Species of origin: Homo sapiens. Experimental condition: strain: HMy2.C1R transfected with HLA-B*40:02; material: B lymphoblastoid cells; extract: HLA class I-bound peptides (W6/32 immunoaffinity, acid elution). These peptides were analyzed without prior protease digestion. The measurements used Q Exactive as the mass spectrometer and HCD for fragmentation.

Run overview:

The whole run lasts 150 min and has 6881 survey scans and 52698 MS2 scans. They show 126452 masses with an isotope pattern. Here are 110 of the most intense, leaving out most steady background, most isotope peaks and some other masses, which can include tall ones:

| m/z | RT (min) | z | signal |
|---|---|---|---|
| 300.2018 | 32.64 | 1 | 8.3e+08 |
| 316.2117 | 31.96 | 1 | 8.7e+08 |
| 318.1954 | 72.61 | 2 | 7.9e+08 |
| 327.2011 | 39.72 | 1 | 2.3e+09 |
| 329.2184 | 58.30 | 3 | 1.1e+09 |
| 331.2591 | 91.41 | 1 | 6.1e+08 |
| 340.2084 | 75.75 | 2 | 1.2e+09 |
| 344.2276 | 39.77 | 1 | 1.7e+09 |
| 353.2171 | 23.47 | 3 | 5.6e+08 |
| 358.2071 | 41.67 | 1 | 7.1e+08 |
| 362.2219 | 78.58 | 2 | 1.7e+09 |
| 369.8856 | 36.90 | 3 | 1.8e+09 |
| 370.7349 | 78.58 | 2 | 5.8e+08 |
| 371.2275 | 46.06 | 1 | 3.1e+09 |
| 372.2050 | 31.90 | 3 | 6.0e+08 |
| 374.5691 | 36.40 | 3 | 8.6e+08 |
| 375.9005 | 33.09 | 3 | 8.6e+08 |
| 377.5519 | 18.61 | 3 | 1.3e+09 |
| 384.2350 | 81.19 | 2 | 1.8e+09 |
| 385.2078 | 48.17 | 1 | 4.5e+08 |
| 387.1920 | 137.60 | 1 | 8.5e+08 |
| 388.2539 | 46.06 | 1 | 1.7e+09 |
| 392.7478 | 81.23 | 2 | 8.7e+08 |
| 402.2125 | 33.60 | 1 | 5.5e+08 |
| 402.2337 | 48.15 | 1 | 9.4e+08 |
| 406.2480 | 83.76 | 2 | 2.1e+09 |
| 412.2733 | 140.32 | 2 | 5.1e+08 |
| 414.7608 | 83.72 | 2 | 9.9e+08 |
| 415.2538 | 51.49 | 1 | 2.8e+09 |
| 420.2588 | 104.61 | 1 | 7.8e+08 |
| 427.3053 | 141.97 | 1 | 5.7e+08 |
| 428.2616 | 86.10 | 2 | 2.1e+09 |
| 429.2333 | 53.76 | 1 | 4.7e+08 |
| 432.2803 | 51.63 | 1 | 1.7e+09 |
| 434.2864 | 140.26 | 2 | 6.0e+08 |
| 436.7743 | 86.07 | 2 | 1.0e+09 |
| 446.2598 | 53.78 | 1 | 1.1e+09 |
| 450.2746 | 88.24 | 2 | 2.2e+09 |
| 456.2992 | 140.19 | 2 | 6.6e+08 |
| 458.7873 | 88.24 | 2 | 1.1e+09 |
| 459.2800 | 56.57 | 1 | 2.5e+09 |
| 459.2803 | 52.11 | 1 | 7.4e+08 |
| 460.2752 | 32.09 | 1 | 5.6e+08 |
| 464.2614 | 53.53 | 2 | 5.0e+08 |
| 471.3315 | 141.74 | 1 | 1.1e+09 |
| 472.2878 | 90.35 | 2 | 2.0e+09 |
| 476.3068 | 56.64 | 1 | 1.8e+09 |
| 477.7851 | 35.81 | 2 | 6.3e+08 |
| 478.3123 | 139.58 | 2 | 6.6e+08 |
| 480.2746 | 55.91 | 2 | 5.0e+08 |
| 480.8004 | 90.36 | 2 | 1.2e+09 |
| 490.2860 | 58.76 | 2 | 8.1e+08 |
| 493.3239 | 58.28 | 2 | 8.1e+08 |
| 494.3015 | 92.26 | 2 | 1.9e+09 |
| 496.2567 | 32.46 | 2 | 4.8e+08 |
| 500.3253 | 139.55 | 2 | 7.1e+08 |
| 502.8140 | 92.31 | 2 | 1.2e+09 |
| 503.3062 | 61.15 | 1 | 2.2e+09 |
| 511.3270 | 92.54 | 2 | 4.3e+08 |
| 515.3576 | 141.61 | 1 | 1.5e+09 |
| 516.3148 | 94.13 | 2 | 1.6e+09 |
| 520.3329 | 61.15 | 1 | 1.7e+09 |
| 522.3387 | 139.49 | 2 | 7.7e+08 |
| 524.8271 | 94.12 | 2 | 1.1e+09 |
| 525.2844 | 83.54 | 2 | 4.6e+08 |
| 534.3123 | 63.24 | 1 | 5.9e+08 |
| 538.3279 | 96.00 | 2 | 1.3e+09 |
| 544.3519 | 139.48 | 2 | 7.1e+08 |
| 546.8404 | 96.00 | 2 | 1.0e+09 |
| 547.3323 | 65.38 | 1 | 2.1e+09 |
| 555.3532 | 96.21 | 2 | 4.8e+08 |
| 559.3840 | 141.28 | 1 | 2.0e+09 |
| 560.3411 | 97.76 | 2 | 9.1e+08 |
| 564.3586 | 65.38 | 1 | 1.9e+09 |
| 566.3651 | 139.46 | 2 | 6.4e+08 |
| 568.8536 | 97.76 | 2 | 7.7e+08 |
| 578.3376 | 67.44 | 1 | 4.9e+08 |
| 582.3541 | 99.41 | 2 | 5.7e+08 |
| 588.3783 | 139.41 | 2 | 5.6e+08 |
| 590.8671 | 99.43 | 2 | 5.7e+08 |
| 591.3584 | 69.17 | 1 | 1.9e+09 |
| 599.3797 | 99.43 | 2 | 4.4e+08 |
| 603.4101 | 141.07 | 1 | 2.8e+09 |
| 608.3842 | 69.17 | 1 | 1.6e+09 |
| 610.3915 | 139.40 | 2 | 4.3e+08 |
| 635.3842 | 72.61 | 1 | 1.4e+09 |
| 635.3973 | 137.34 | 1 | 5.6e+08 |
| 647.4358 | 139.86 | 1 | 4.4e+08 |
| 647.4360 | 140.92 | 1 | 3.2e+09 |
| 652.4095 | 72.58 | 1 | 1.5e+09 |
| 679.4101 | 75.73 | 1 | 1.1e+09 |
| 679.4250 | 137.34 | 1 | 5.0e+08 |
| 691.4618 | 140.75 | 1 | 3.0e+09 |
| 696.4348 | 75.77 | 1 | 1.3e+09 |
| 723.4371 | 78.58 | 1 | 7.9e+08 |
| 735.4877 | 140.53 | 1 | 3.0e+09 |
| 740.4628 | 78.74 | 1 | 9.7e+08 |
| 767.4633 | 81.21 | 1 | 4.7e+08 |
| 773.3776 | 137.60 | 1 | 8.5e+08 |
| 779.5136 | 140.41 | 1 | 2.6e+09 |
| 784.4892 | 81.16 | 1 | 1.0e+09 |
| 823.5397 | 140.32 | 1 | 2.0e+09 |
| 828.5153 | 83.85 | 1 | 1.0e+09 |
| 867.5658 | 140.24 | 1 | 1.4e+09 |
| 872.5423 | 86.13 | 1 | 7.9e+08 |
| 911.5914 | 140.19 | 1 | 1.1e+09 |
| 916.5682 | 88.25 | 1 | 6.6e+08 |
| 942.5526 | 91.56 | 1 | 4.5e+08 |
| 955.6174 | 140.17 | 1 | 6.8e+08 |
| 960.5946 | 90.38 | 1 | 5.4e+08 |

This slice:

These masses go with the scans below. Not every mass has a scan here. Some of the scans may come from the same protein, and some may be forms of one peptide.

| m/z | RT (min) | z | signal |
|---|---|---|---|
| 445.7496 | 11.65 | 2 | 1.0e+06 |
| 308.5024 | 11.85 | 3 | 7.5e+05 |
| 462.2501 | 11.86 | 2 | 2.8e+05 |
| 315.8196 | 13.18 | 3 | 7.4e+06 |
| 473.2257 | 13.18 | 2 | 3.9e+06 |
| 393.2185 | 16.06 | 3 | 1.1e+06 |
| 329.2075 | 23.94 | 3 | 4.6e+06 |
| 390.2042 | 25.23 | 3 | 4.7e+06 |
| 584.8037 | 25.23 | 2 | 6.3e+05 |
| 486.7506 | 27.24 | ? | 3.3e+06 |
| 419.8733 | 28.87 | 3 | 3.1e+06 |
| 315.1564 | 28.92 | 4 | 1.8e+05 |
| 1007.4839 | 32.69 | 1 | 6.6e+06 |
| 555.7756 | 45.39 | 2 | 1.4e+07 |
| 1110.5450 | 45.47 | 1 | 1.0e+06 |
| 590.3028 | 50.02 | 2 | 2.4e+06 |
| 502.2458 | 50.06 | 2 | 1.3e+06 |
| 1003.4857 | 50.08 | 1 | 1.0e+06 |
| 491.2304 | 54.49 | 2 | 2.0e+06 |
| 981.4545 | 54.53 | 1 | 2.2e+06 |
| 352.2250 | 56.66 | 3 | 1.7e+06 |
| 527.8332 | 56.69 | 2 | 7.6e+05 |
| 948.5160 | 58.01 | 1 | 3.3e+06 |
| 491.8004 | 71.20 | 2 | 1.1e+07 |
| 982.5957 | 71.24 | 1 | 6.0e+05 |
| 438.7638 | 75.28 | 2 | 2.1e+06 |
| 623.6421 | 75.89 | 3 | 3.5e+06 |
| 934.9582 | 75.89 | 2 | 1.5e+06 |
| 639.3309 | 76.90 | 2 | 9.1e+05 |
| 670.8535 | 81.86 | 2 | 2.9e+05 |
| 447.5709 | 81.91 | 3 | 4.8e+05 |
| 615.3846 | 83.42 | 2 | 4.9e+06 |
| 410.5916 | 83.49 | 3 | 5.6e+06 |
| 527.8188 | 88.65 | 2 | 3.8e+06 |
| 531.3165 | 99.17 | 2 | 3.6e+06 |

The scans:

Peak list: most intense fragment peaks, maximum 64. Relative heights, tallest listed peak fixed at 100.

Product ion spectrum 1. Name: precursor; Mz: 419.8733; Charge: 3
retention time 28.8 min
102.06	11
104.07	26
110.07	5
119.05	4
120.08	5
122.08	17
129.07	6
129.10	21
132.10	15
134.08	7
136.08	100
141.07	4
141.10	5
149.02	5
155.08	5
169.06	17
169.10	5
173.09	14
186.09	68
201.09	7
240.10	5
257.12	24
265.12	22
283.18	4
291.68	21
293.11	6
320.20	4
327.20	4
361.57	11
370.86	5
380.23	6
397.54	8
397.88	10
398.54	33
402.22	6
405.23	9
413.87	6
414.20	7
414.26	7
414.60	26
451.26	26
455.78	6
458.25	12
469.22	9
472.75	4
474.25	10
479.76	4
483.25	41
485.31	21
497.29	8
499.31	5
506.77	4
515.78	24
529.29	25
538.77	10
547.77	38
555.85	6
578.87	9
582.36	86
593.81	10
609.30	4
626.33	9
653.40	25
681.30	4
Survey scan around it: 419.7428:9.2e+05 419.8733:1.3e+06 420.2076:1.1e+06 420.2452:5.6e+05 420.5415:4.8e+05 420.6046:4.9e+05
Putative IDs:
- YEKRPDFRM[+15.9949] (confidence 98%)
Peak labels: 469.22 = y3, 681.30 = y5, 483.25 = y7++, 547.77 = y8++, 293.11 = b2, 405.23 = y3-CH4SO, 451.26 = y7-CH4SO++, 474.25 = y7-H2O++, 515.78 = y8-CH4SO++, 538.77 = y8-H2O++, 265.12 = a2, 398.54 = precursor-CH4SO+++, 413.87 = precursor-H2O+++, 497.29 = internal KRPD, 102.06 = E immonium, 120.08 = F immonium, 136.08 = Y immonium, 414.20 = precursor-H2O+++ iso1

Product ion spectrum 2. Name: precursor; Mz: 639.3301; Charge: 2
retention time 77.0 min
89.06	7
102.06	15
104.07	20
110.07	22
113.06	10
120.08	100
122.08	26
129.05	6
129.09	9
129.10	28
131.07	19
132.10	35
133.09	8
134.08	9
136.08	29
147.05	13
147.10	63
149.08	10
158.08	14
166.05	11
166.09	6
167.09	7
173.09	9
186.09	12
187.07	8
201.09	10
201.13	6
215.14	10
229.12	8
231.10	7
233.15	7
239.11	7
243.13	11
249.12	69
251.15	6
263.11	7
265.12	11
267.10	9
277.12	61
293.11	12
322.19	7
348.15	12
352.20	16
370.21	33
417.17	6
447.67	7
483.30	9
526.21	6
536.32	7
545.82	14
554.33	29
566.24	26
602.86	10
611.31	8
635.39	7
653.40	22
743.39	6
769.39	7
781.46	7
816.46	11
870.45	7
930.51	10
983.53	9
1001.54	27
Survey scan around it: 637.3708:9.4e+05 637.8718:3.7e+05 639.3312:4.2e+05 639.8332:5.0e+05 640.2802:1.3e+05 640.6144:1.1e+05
Putative IDs:
- FEANYVAIHTL (confidence 99%)
Peak labels: 132.10 = y1, 233.15 = y2, 370.21 = y3, 483.30 = y4, 554.33 = y5, 653.40 = y6, 816.46 = y7, 930.51 = y8, 1001.54 = y9, 277.12 = b2, 348.15 = b3, 215.14 = y2-H2O, 352.20 = y3-H2O, 536.32 = y5-H2O, 635.39 = y6-H2O, 983.53 = y9-H2O, 249.12 = a2, 173.09 = internal EA-CO, 186.09 = internal AN, 201.09 = internal EA, 239.11 = internal HT, 251.15 = internal IH, 322.19 = internal AIH, 102.06 = E immonium, 110.07 = H immonium, 120.08 = F immonium, 136.08 = Y immonium

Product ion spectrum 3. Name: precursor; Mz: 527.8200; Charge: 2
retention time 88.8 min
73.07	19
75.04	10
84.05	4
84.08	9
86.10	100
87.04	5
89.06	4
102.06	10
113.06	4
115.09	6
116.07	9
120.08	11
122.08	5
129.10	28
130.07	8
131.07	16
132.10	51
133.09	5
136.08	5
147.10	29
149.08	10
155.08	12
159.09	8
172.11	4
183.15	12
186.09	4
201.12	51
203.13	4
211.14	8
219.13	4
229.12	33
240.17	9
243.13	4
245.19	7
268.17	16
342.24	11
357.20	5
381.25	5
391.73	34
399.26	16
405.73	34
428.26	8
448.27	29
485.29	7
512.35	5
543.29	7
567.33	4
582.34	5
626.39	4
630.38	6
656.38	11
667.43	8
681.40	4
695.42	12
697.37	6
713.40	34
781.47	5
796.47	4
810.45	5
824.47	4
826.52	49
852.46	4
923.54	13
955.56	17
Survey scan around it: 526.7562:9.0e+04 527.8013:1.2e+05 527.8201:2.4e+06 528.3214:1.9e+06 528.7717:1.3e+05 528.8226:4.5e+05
Putative IDs:
- VEKWLGPIL (confidence 99%)
Peak labels: 132.10 = y1, 245.19 = y2, 342.24 = y3, 399.26 = y4, 826.52 = y7, 955.56 = y8, 229.12 = b2, 543.29 = b4, 656.38 = b5, 713.40 = b6, 357.20 = b6++, 810.45 = b7, 405.73 = b7++, 923.54 = b8, 381.25 = y4-H2O, 201.12 = a2, 155.08 = internal GP, 183.15 = internal PI-CO, 211.14 = internal PI, 268.17 = internal LGP, 485.29 = internal KWLG, 84.05 = E-H2O immonium, 84.08 = K-NH3 immonium, 86.10 = L/I immonium, 102.06 = E immonium, 159.09 = W immonium

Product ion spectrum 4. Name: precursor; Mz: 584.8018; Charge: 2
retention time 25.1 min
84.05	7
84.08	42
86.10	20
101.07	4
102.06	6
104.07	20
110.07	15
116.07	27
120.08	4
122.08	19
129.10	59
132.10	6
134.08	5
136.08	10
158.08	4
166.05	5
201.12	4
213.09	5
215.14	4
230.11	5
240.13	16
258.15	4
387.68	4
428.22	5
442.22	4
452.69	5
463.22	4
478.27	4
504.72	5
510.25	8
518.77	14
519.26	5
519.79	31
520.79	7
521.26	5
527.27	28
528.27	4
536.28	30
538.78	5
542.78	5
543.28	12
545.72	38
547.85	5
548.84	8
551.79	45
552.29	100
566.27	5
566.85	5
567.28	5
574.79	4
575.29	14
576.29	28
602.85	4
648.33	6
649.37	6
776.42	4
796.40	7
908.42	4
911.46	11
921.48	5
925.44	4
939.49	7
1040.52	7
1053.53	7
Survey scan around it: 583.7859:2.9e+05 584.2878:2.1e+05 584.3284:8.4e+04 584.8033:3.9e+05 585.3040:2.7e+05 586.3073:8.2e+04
Putative IDs:
- KEFDKKYNP (confidence 99%)
Peak labels: 116.07 = y1, 230.11 = y2, 521.26 = y4, 649.37 = y5, 911.46 = y7, 1040.52 = y8, 258.15 = b2, 648.33 = b5, 776.42 = b6, 939.49 = b7, 1053.53 = b8, 527.27 = b8++, 213.09 = y2-NH3, 240.13 = b2-H2O, 921.48 = b7-H2O, 576.29 = precursor-NH3++, 84.05 = E-H2O immonium, 84.08 = K-NH3 immonium, 102.06 = E immonium, 120.08 = F immonium, 136.08 = Y immonium

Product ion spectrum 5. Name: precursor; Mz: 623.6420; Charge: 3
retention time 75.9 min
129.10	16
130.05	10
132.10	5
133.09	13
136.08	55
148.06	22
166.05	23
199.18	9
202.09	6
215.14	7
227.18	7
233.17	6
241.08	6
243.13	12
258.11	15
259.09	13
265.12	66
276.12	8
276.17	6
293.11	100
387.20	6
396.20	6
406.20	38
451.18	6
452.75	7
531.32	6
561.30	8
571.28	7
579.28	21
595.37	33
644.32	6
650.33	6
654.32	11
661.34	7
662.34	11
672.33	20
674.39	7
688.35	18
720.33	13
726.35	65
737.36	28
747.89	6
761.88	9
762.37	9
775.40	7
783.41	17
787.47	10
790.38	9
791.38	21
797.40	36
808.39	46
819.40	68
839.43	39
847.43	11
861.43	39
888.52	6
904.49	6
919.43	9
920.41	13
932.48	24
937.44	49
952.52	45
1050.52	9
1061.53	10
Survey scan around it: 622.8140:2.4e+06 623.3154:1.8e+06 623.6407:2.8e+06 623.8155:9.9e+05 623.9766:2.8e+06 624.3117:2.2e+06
Putative IDs:
- ADREVTFLEASRFAQE (confidence 99%)
Peak labels: 148.06 = y1, 276.12 = y2, 650.33 = y5, 737.36 = y6, 808.39 = y7, 937.44 = y8, 1050.52 = y9, 571.28 = b5, 672.33 = b6, 819.40 = b7, 932.48 = b8, 1061.53 = b9, 688.35 = b12++, 761.88 = b13++, 797.40 = b14++, 861.43 = b15++, 130.05 = y1-H2O, 258.11 = y2-H2O, 259.09 = y2-NH3, 720.33 = y6-NH3, 790.38 = y7-H2O, 919.43 = y8-H2O, 920.41 = y8-NH3, 654.32 = b6-H2O, 904.49 = a8, 215.14 = internal LE-CO, 243.13 = internal LE
Another precursor seems to contribute: YELLFKEGVM[+15.9949]/2 at m/z 622.81, with 166.05 = y1, 293.11 = b2, 406.20 = b3, 451.18 = y4, 579.28 = y5, 726.35 = y6, 839.43 = y7, 952.52 = y8

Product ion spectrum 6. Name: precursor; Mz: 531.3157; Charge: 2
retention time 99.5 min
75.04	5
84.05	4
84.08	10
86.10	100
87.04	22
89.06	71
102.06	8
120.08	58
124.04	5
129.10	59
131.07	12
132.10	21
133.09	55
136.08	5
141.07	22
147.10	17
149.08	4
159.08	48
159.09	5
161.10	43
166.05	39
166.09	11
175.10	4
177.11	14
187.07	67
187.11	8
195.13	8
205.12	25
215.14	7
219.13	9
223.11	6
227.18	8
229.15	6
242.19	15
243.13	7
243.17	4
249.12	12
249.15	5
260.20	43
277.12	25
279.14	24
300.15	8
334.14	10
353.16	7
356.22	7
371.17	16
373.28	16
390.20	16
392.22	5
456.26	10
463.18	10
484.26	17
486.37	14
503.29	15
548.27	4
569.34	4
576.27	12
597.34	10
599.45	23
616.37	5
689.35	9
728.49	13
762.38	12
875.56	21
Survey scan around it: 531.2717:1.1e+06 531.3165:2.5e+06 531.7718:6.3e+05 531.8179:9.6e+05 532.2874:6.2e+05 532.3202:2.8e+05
Putative IDs:
- GEFEIIIKI (confidence 99%)
Peak labels: 132.10 = y1, 260.20 = y2, 373.28 = y3, 486.37 = y4, 599.45 = y5, 728.49 = y6, 875.56 = y7, 187.07 = b2, 334.14 = b3, 463.18 = b4, 576.27 = b5, 689.35 = b6, 242.19 = y2-H2O, 243.17 = y2-NH3, 159.08 = a2, 548.27 = a5, 356.22 = internal EII, 390.20 = internal FEI, 503.29 = internal FEII, 84.05 = E-H2O immonium, 84.08 = K-NH3 immonium, 86.10 = L/I immonium, 102.06 = E immonium, 120.08 = F immonium

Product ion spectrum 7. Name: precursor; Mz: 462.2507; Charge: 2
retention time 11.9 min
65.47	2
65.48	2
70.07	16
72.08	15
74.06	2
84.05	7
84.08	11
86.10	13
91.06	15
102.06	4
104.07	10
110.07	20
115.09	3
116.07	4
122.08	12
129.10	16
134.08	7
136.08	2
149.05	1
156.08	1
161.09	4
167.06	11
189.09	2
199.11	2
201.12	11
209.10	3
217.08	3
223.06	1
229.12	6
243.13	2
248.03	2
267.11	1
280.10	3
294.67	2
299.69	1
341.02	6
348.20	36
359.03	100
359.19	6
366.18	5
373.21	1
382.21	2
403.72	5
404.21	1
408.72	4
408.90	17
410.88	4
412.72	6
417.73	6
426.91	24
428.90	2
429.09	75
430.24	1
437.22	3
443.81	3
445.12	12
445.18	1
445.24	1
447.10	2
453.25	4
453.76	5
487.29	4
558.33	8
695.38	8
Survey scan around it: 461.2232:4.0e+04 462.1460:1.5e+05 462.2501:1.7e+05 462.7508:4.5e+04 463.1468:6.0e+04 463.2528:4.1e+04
Putative IDs:
- VEHAKPTAA (confidence 99%)
Peak labels: 161.09 = y2, 359.19 = y4, 487.29 = y5, 558.33 = y6, 695.38 = y7, 348.20 = y7++, 412.72 = y8++, 229.12 = b2, 366.18 = b3, 437.22 = b4, 382.21 = b7++, 417.73 = b8++, 403.72 = y8-H2O++, 373.21 = b7-H2O++, 408.72 = b8-H2O++, 201.12 = a2, 453.25 = precursor-H2O++, 70.07 = P immonium, 72.08 = V immonium, 74.06 = T immonium, 84.05 = E-H2O immonium, 84.08 = K-NH3 immonium, 102.06 = E immonium, 110.07 = H immonium

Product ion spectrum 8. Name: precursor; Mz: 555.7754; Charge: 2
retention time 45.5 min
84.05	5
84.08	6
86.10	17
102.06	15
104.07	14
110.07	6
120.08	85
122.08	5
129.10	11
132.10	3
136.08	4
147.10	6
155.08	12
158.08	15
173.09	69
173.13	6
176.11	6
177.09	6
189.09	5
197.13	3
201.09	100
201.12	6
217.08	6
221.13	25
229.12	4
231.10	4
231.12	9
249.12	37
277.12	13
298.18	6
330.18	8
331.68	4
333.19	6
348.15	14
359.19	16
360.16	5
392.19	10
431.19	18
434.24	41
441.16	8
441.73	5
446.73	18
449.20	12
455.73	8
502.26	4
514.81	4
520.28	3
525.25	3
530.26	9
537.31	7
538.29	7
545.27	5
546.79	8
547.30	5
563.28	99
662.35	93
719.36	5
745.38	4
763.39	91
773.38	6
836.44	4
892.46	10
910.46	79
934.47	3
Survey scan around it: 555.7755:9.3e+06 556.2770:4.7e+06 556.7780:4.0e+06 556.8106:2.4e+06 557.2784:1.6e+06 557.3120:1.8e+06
Putative IDs:
- AEFTVETRSA (confidence 99%)
Peak labels: 177.09 = y2, 333.19 = y3, 434.24 = y4, 563.28 = y5, 662.35 = y6, 331.68 = y6++, 763.39 = y7, 910.46 = y8, 455.73 = y8++, 201.09 = b2, 348.15 = b3, 449.20 = b4, 934.47 = b8, 545.27 = y5-H2O, 745.38 = y7-H2O, 892.46 = y8-H2O, 446.73 = y8-H2O++, 431.19 = b4-H2O, 530.26 = b5-H2O, 173.09 = a2, 173.13 = internal TV-CO, 201.12 = internal TV, 221.13 = internal FT-CO, 229.12 = internal VE, 231.10 = internal ET, 249.12 = internal FT, 277.12 = internal EF, 84.05 = E-H2O immonium, 102.06 = E immonium, 120.08 = F immonium

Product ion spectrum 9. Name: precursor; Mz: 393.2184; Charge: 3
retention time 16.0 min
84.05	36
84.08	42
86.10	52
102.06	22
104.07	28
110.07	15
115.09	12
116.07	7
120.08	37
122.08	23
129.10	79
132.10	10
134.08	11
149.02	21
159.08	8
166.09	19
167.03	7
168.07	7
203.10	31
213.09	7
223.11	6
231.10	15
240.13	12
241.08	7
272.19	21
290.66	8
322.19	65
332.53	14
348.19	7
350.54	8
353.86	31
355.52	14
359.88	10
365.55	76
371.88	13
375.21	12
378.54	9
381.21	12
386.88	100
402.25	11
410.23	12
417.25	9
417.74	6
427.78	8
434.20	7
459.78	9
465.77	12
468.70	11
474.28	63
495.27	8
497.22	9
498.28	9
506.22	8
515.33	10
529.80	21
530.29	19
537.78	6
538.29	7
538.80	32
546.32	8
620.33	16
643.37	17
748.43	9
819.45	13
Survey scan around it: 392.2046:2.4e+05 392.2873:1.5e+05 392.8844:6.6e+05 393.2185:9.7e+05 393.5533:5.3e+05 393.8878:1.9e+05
Putative IDs:
- TEKLTMWRL (confidence 95%)
Peak labels: 132.10 = y1, 474.28 = y3, 819.45 = y6, 410.23 = y6++, 538.80 = y8++, 231.10 = b2, 465.77 = y7-NH3++, 529.80 = y8-H2O++, 530.29 = y8-NH3++, 213.09 = b2-H2O, 203.10 = a2, 84.05 = E-H2O immonium, 84.08 = K-NH3 immonium, 86.10 = L/I immonium, 102.06 = E immonium

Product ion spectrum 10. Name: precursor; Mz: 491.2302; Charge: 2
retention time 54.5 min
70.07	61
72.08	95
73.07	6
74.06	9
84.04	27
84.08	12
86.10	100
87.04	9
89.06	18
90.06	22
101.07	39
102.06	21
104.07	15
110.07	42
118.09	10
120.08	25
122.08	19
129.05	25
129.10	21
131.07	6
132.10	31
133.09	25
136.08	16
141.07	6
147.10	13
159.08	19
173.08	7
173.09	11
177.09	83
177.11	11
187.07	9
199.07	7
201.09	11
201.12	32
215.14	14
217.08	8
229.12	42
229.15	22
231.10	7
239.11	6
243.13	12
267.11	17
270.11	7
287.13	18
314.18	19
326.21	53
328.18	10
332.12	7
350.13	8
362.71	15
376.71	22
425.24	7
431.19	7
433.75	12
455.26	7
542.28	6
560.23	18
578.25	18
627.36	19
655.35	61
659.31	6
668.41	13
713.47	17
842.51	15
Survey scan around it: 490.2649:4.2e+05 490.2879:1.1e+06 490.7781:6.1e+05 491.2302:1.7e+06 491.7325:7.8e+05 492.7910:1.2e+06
Putative IDs:
- VEFDSVQSA (confidence 95%)
Peak labels: 90.06 = y1, 177.09 = y2, 229.12 = b2, 578.25 = b5, 159.08 = y2-H2O, 287.13 = y3-H2O, 560.23 = b5-H2O, 659.31 = b6-H2O, 201.12 = a2, 332.12 = internal FDS-H2O, 350.13 = internal FDS, 72.08 = V immonium, 84.04 = E-H2O immonium, 101.07 = Q immonium, 102.06 = E immonium, 120.08 = F immonium

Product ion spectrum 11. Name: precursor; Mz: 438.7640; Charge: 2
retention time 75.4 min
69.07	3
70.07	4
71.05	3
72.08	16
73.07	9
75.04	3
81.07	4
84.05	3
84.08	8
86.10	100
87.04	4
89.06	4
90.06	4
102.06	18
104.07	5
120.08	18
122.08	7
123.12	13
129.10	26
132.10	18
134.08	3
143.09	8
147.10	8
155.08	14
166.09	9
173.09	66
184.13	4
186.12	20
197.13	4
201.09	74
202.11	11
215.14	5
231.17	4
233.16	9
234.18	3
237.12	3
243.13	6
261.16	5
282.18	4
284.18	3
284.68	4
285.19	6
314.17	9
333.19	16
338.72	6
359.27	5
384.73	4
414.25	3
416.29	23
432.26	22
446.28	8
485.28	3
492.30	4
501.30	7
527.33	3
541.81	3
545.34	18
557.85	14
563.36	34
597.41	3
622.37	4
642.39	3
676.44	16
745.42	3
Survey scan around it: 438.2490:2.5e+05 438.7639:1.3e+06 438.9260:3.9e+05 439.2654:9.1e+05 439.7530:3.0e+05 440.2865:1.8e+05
Putative IDs:
- AEIFGKVL (confidence 99%)
Peak labels: 132.10 = y1, 231.17 = y2, 359.27 = y3, 416.29 = y4, 563.36 = y5, 282.18 = y5++, 676.44 = y6, 338.72 = y6++, 201.09 = b2, 314.17 = b3, 745.42 = b7, 173.09 = a2, 186.12 = internal GK, 215.14 = internal EI-CO, 233.16 = internal IF-CO, 243.13 = internal EI, 261.16 = internal IF, 285.19 = internal GKV, 333.19 = internal FGK, 432.26 = internal FGKV, 446.28 = internal IFGK, 72.08 = V immonium, 84.05 = E-H2O immonium, 84.08 = K-NH3 immonium, 86.10 = L/I immonium, 102.06 = E immonium, 120.08 = F immonium

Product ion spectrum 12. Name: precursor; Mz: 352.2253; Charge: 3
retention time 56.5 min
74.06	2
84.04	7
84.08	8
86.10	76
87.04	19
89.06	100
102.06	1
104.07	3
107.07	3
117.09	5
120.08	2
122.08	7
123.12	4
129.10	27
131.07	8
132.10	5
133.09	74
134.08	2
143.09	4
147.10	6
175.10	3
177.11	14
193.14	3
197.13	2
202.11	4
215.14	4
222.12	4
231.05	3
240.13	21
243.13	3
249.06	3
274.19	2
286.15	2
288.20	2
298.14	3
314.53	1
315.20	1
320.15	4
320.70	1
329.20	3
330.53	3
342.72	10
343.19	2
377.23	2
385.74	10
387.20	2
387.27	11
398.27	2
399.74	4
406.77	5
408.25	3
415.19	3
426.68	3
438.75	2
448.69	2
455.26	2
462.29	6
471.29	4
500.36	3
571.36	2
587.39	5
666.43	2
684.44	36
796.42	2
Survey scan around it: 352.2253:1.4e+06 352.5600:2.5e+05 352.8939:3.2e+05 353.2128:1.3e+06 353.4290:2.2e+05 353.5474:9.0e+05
Putative IDs:
- LEKPSIVRL (confidence 99%)
Peak labels: 132.10 = y1, 288.20 = y2, 387.27 = y3, 500.36 = y4, 587.39 = y5, 684.44 = y6, 342.72 = y6++, 406.77 = y7++, 471.29 = y8++, 314.53 = y8+++, 243.13 = b2, 462.29 = b8++, 666.43 = y6-H2O, 177.11 = b3-H2O++, 215.14 = a2, 84.04 = E-H2O immonium, 84.08 = K-NH3 immonium, 86.10 = L/I immonium, 102.06 = E immonium

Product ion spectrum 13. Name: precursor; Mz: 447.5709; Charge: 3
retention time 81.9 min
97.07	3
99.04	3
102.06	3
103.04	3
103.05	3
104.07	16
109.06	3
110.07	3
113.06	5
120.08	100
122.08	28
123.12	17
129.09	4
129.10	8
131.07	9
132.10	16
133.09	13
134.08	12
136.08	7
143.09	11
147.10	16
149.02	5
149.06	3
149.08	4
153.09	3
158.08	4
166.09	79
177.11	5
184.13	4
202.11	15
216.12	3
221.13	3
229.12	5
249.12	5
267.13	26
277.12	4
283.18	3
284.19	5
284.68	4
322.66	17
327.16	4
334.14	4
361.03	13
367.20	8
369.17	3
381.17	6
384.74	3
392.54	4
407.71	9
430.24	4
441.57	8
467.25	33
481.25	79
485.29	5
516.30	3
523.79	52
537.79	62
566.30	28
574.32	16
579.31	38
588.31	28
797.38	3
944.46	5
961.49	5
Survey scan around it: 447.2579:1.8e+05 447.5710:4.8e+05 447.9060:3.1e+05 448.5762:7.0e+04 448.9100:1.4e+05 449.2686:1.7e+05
Putative IDs:
- RERSDLGFITF (confidence 99%)
Peak labels: 166.09 = y1, 267.13 = y2, 322.66 = b5++, 407.71 = b7++, 961.49 = b8, 481.25 = b8++, 537.79 = b9++, 588.31 = b10++, 249.12 = y2-H2O, 797.38 = b7-NH3, 944.46 = b8-NH3, 579.31 = b10-H2O++, 441.57 = precursor-H2O+++, 229.12 = internal DL, 102.06 = E immonium, 120.08 = F immonium

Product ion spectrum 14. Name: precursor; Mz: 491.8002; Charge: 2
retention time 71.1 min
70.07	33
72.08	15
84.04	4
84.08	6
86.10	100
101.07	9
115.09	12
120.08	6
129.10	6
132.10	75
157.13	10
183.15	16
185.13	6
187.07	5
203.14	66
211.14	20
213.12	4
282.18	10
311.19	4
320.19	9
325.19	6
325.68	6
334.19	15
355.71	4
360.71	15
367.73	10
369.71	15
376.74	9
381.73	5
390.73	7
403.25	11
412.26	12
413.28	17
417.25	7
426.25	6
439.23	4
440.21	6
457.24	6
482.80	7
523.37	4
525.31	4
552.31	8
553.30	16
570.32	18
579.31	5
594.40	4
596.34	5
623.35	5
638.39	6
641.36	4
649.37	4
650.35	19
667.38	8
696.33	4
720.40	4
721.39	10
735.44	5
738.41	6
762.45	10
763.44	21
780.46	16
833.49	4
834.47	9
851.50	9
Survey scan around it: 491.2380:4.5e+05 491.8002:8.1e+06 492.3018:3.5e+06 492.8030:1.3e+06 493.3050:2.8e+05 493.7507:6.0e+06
Putative IDs:
- QEKAIPLAL (confidence 99%)
Peak labels: 132.10 = y1, 203.14 = y2, 413.28 = y4, 457.24 = b4, 570.32 = b5, 667.38 = b6, 334.19 = b6++, 780.46 = b7, 390.73 = b7++, 851.50 = b8, 426.25 = b8++, 185.13 = y2-H2O, 439.23 = b4-H2O, 440.21 = b4-NH3, 552.31 = b5-H2O, 553.30 = b5-NH3, 649.37 = b6-H2O, 650.35 = b6-NH3, 325.19 = b6-H2O++, 325.68 = b6-NH3++, 762.45 = b7-H2O, 763.44 = b7-NH3, 381.73 = b7-H2O++, 833.49 = b8-H2O, 834.47 = b8-NH3, 417.25 = b8-H2O++, 101.07 = a1, 482.80 = precursor-H2O++, 183.15 = internal IP-CO, 211.14 = internal IP, 282.18 = internal AIP, 70.07 = P immonium, 84.04 = E-H2O immonium, 84.08 = K-NH3 immonium, 86.10 = L/I immonium

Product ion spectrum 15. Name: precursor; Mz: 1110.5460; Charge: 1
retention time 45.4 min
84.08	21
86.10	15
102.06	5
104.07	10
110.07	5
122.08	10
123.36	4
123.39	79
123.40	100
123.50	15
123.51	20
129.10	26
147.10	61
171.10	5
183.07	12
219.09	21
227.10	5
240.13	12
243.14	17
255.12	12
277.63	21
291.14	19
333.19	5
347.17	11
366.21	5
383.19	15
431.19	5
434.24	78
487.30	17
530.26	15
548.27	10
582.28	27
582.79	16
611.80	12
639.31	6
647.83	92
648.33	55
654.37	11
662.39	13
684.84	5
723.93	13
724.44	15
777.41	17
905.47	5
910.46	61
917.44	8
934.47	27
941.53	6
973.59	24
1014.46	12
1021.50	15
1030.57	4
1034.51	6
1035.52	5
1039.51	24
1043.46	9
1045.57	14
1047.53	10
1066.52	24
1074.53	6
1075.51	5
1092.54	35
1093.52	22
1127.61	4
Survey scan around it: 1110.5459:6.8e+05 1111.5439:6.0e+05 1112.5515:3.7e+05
The same neutral mass as scan 8, in a different charge state and at about the same time. The peaks in common include that scan's b8, y3, y4 and y8.
Putative IDs:
- AEFTVETRSA (confidence 99%)
Peak labels: 333.19 = y3, 434.24 = y4, 910.46 = y8, 1039.51 = y9, 548.27 = b5, 934.47 = b8, 1021.50 = b9, 530.26 = b5-H2O, 917.44 = b8-NH3, 1092.54 = precursor-H2O, 1093.52 = precursor-NH3, 102.06 = E immonium

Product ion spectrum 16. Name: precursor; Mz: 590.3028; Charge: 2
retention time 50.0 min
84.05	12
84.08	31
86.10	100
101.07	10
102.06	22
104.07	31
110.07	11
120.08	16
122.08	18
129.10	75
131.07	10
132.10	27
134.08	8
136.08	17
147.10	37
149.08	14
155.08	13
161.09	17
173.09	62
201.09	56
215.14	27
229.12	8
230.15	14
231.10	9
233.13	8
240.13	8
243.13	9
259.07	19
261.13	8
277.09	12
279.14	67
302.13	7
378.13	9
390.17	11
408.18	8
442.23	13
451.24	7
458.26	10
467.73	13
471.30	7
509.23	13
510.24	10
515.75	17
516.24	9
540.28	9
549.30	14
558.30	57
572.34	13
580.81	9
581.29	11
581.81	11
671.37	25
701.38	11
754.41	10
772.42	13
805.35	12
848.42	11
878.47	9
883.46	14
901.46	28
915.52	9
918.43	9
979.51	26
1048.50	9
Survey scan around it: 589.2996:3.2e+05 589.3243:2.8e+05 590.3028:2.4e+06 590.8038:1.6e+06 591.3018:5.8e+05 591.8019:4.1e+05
Putative IDs:
- AETKQLTEM[+15.9949]L (confidence 99%)
Peak labels: 132.10 = y1, 279.14 = y2, 408.18 = y3, 509.23 = y4, 878.47 = y7, 979.51 = y8, 201.09 = b2, 302.13 = b3, 671.37 = b6, 772.42 = b7, 901.46 = b8, 451.24 = b8++, 1048.50 = b9, 215.14 = y2-CH4SO, 261.13 = y2-H2O, 390.17 = y3-H2O, 915.52 = y8-CH4SO, 754.41 = b7-H2O, 883.46 = b8-H2O, 442.23 = b8-H2O++, 515.75 = b9-H2O++, 516.24 = b9-NH3++, 173.09 = a2, 558.30 = precursor-CH4SO++, 581.29 = precursor-H2O++, 230.15 = internal TK, 231.10 = internal ET, 259.07 = internal EM[+15.9949]-H2O, 277.09 = internal EM[+15.9949], 378.13 = internal TEM[+15.9949], 471.30 = internal TKQL, 84.05 = E-H2O immonium, 84.08 = K-NH3 immonium, 86.10 = L/I immonium, 101.07 = Q immonium, 102.06 = E immonium

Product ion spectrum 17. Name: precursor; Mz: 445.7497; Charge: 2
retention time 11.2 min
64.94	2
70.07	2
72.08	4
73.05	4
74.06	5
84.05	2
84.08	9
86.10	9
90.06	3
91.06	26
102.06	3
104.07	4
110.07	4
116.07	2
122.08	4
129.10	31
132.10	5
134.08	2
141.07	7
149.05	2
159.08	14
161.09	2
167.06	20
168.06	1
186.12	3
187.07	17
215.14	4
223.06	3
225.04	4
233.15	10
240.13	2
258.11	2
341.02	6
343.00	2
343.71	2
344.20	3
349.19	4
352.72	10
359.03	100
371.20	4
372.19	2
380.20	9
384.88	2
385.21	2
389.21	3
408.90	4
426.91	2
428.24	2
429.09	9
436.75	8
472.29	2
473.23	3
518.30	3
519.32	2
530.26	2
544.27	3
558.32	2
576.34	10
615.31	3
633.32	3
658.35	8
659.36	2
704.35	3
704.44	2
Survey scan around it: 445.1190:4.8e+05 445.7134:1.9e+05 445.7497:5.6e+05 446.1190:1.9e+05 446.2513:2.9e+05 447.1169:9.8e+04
Putative IDs:
- GEKGTGKTL (confidence 99%)
Peak labels: 132.10 = y1, 233.15 = y2, 519.32 = y5, 576.34 = y6, 352.72 = y7++, 187.07 = b2, 372.19 = b4, 473.23 = b5, 530.26 = b6, 658.35 = b7, 380.20 = b8++, 215.14 = y2-H2O, 558.32 = y6-H2O, 343.71 = y7-H2O++, 371.20 = b8-H2O++, 159.08 = a2, 436.75 = precursor-H2O++, 74.06 = T immonium, 84.05 = E-H2O immonium, 84.08 = K-NH3 immonium, 86.10 = L/I immonium, 102.06 = E immonium

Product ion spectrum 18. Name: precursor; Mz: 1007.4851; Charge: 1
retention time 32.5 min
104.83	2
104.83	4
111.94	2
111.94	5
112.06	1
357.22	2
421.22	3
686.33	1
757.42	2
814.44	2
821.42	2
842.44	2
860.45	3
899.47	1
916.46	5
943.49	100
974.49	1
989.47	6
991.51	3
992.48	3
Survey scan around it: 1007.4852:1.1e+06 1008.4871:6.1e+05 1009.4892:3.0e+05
Putative IDs:
- GEITGEVRM[+15.9949] (confidence 60%)
- GELTGEVRM[+15.9949] (confidence 25%)
Peak labels, assuming the first: 421.22 = y3, 821.42 = y7, 686.33 = b7, 842.44 = b8, 357.22 = y3-CH4SO, 757.42 = y7-CH4SO, 814.44 = a8, 943.49 = precursor-CH4SO, 989.47 = precursor-H2O

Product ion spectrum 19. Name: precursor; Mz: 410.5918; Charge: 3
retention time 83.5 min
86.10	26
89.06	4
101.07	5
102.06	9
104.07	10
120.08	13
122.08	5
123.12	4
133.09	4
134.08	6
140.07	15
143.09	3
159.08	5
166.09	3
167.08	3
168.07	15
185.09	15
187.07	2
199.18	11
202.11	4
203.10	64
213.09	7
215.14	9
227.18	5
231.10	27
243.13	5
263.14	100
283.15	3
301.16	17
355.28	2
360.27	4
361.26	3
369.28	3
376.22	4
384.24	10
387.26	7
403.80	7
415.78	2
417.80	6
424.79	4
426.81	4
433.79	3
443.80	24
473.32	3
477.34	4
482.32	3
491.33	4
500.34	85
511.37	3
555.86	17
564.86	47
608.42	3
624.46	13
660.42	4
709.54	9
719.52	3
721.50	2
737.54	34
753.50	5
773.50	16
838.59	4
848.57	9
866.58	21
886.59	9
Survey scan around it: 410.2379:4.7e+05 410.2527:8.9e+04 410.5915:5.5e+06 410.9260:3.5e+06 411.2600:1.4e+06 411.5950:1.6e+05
Putative IDs:
- TELLIRKLPF (confidence 99%)
Peak labels: 166.09 = y1, 263.14 = y2, 376.22 = y3, 660.42 = y5, 773.50 = y6, 387.26 = y6++, 886.59 = y7, 443.80 = y7++, 500.34 = y8++, 564.86 = y9++, 231.10 = b2, 555.86 = y9-H2O++, 213.09 = b2-H2O, 203.10 = a2, 199.18 = internal LL-CO, 215.14 = internal EL-CO, 227.18 = internal LL, 243.13 = internal EL, 511.37 = internal LIRK, 86.10 = L/I immonium, 102.06 = E immonium, 120.08 = F immonium

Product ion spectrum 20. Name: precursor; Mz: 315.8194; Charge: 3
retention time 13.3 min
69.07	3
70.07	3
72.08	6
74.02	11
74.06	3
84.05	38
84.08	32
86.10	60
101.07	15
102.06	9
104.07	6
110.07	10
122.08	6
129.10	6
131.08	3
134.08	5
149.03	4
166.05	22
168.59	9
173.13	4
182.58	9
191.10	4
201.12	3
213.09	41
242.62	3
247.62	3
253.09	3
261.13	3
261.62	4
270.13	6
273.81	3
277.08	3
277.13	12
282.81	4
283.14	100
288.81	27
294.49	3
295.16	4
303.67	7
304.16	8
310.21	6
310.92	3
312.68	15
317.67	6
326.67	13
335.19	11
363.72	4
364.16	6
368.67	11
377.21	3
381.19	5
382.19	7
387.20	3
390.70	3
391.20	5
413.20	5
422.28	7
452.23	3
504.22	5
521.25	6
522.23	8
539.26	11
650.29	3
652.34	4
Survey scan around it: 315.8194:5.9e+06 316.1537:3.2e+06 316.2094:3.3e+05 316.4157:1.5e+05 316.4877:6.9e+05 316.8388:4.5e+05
Putative IDs:
- KDHASIQM[+15.9949] (confidence 99%)
Peak labels: 166.05 = y1, 381.19 = b3, 191.10 = b3++, 452.23 = b4, 539.26 = b5, 270.13 = b5++, 652.34 = b6, 326.67 = b6++, 390.70 = b7++, 102.06 = y1-CH4SO, 277.08 = y2-NH3, 364.16 = b3-NH3, 182.58 = b3-NH3++, 521.25 = b5-H2O, 522.23 = b5-NH3, 261.13 = b5-H2O++, 261.62 = b5-NH3++, 317.67 = b6-H2O++, 382.19 = b7-NH3++, 294.49 = precursor-CH4SO+++, 84.05 = Q-NH3 immonium, 84.08 = K-NH3 immonium, 86.10 = L/I immonium, 101.07 = Q immonium, 110.07 = H immonium

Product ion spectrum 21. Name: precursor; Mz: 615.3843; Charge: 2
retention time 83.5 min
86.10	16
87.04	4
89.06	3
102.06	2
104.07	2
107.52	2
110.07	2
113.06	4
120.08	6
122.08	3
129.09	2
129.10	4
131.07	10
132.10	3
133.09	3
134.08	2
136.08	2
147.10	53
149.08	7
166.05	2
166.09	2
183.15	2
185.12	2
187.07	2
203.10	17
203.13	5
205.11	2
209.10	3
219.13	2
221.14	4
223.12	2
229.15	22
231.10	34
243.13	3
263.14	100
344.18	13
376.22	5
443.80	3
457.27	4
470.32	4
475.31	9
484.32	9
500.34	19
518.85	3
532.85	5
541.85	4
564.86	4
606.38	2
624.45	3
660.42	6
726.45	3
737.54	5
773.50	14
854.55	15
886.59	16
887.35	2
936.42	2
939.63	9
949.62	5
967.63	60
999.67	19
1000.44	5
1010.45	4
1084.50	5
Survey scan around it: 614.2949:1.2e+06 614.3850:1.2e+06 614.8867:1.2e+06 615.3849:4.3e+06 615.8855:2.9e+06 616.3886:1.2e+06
The same neutral mass as scan 19, at another charge and at about the same time. Recurring here: that scan's y2, y3, y5, y6, y7, y7++, y8++ and y9++.
Putative IDs:
- TELLIRKLPF (confidence 99%)
Peak labels: 166.09 = y1, 263.14 = y2, 376.22 = y3, 660.42 = y5, 773.50 = y6, 886.59 = y7, 443.80 = y7++, 999.67 = y8, 500.34 = y8++, 564.86 = y9++, 231.10 = b2, 344.18 = b3, 457.27 = b4, 726.45 = b6, 854.55 = b7, 967.63 = b8, 484.32 = b8++, 532.85 = b9++, 949.62 = b8-H2O, 475.31 = b8-H2O++, 203.10 = a2, 939.63 = a8, 606.38 = precursor-H2O++, 243.13 = internal EL, 86.10 = L/I immonium, 102.06 = E immonium, 120.08 = F immonium

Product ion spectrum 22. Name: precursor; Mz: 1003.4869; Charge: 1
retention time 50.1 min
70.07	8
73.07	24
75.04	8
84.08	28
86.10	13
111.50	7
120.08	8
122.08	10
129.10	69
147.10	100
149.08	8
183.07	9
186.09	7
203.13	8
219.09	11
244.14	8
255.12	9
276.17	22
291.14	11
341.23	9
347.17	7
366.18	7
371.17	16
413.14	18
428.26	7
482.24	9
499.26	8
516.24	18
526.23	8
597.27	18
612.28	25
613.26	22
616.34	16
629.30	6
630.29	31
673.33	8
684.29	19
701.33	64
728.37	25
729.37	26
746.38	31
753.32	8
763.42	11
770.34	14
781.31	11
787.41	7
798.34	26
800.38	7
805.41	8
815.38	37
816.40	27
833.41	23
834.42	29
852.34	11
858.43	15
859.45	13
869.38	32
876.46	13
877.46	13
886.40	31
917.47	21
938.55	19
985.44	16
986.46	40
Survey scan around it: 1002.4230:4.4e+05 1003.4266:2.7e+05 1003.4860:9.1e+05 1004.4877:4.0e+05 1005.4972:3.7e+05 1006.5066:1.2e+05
Putative IDs:
- [-17.0265]-QEFKNANAV (confidence 99%)
Peak labels: 616.34 = y6, 763.42 = y7, 516.24 = b4, 630.29 = b5, 701.33 = b6, 886.40 = b8, 746.38 = y7-NH3, 612.28 = b5-H2O, 613.26 = b5-NH3, 684.29 = b6-NH3, 798.34 = b7-NH3, 869.38 = b8-NH3, 673.33 = a6, 986.46 = precursor-NH3, 371.17 = internal NANA, 84.08 = K-NH3 immonium, 120.08 = F immonium

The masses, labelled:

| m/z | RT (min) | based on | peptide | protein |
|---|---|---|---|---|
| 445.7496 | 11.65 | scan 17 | GEKGTGKTL | DAP3 |
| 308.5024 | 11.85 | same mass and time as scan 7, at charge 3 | VEHAKPTAA | C15orf39 |
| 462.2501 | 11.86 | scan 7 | VEHAKPTAA | C15orf39 |
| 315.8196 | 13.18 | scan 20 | KDHASIQM[+15.9949] | RPS21 |
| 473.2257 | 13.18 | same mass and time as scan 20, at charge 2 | KDHASIQM[+15.9949] | RPS21 |
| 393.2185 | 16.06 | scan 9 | TEKLTMWRL | MTR |
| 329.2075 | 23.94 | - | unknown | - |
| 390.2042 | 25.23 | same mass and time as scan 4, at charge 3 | KEFDKKYNP | DYNLL1 (or a close relative) |
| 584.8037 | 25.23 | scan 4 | KEFDKKYNP | DYNLL1 (or a close relative) |
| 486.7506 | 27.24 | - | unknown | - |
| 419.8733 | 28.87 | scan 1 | YEKRPDFRM[+15.9949] | CHAF1A |
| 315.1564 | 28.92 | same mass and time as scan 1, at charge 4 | YEKRPDFRM[+15.9949] | CHAF1A |
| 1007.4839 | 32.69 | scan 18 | GEITGEVRM[+15.9949] (I or L uncertain) | FLNA (or a close relative) |
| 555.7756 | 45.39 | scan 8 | AEFTVETRSA | FLNA |
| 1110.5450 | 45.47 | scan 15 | AEFTVETRSA | FLNA |
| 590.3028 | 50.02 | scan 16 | AETKQLTEM[+15.9949]L | BTF3 |
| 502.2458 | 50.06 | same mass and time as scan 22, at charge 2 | [-17.0265]-QEFKNANAV | DNAJC7 |
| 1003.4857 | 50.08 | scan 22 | [-17.0265]-QEFKNANAV | DNAJC7 |
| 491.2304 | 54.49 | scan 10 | VEFDSVQSA | HNRNPL |
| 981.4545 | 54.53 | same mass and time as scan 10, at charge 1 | VEFDSVQSA | HNRNPL |
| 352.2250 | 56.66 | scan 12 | LEKPSIVRL | PSME4 |
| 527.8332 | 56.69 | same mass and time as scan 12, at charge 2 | LEKPSIVRL | PSME4 |
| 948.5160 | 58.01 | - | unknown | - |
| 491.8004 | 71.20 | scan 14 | QEKAIPLAL | DDX56 |
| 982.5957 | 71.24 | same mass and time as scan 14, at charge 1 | QEKAIPLAL | DDX56 |
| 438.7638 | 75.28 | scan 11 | AEIFGKVL | IPO8 |
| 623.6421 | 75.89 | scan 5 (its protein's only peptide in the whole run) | ADREVTFLEASRFAQE | RAB4A (rests on one peptide) |
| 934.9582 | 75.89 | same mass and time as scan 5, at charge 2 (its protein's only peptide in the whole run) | ADREVTFLEASRFAQE | RAB4A (rests on one peptide) |
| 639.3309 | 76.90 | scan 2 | FEANYVAIHTL | OGA |
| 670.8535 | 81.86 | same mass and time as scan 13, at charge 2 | RERSDLGFITF | SPCS3 |
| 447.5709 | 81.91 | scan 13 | RERSDLGFITF | SPCS3 |
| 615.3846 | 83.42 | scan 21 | TELLIRKLPF | H3C15 (or a close relative) |
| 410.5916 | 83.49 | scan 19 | TELLIRKLPF | H3C15 (or a close relative) |
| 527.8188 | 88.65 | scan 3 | VEKWLGPIL | MTR |
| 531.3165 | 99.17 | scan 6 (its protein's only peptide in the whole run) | GEFEIIIKI | YEATS4 (rests on one peptide) |

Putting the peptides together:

- Scans 3 and 9: 2 peptides of Methionine synthase (MTR, Q99707). These scans cover residues 1184-1192 and 1252-1260 of its 1265 residues.
- Scans 8, 15 and 18: 2 peptides of Filamin-A (FLNA, P21333). These scans cover residues 302-311 and 1802-1810 of its 2647 residues. 1 of the peptides could also come from a close relative.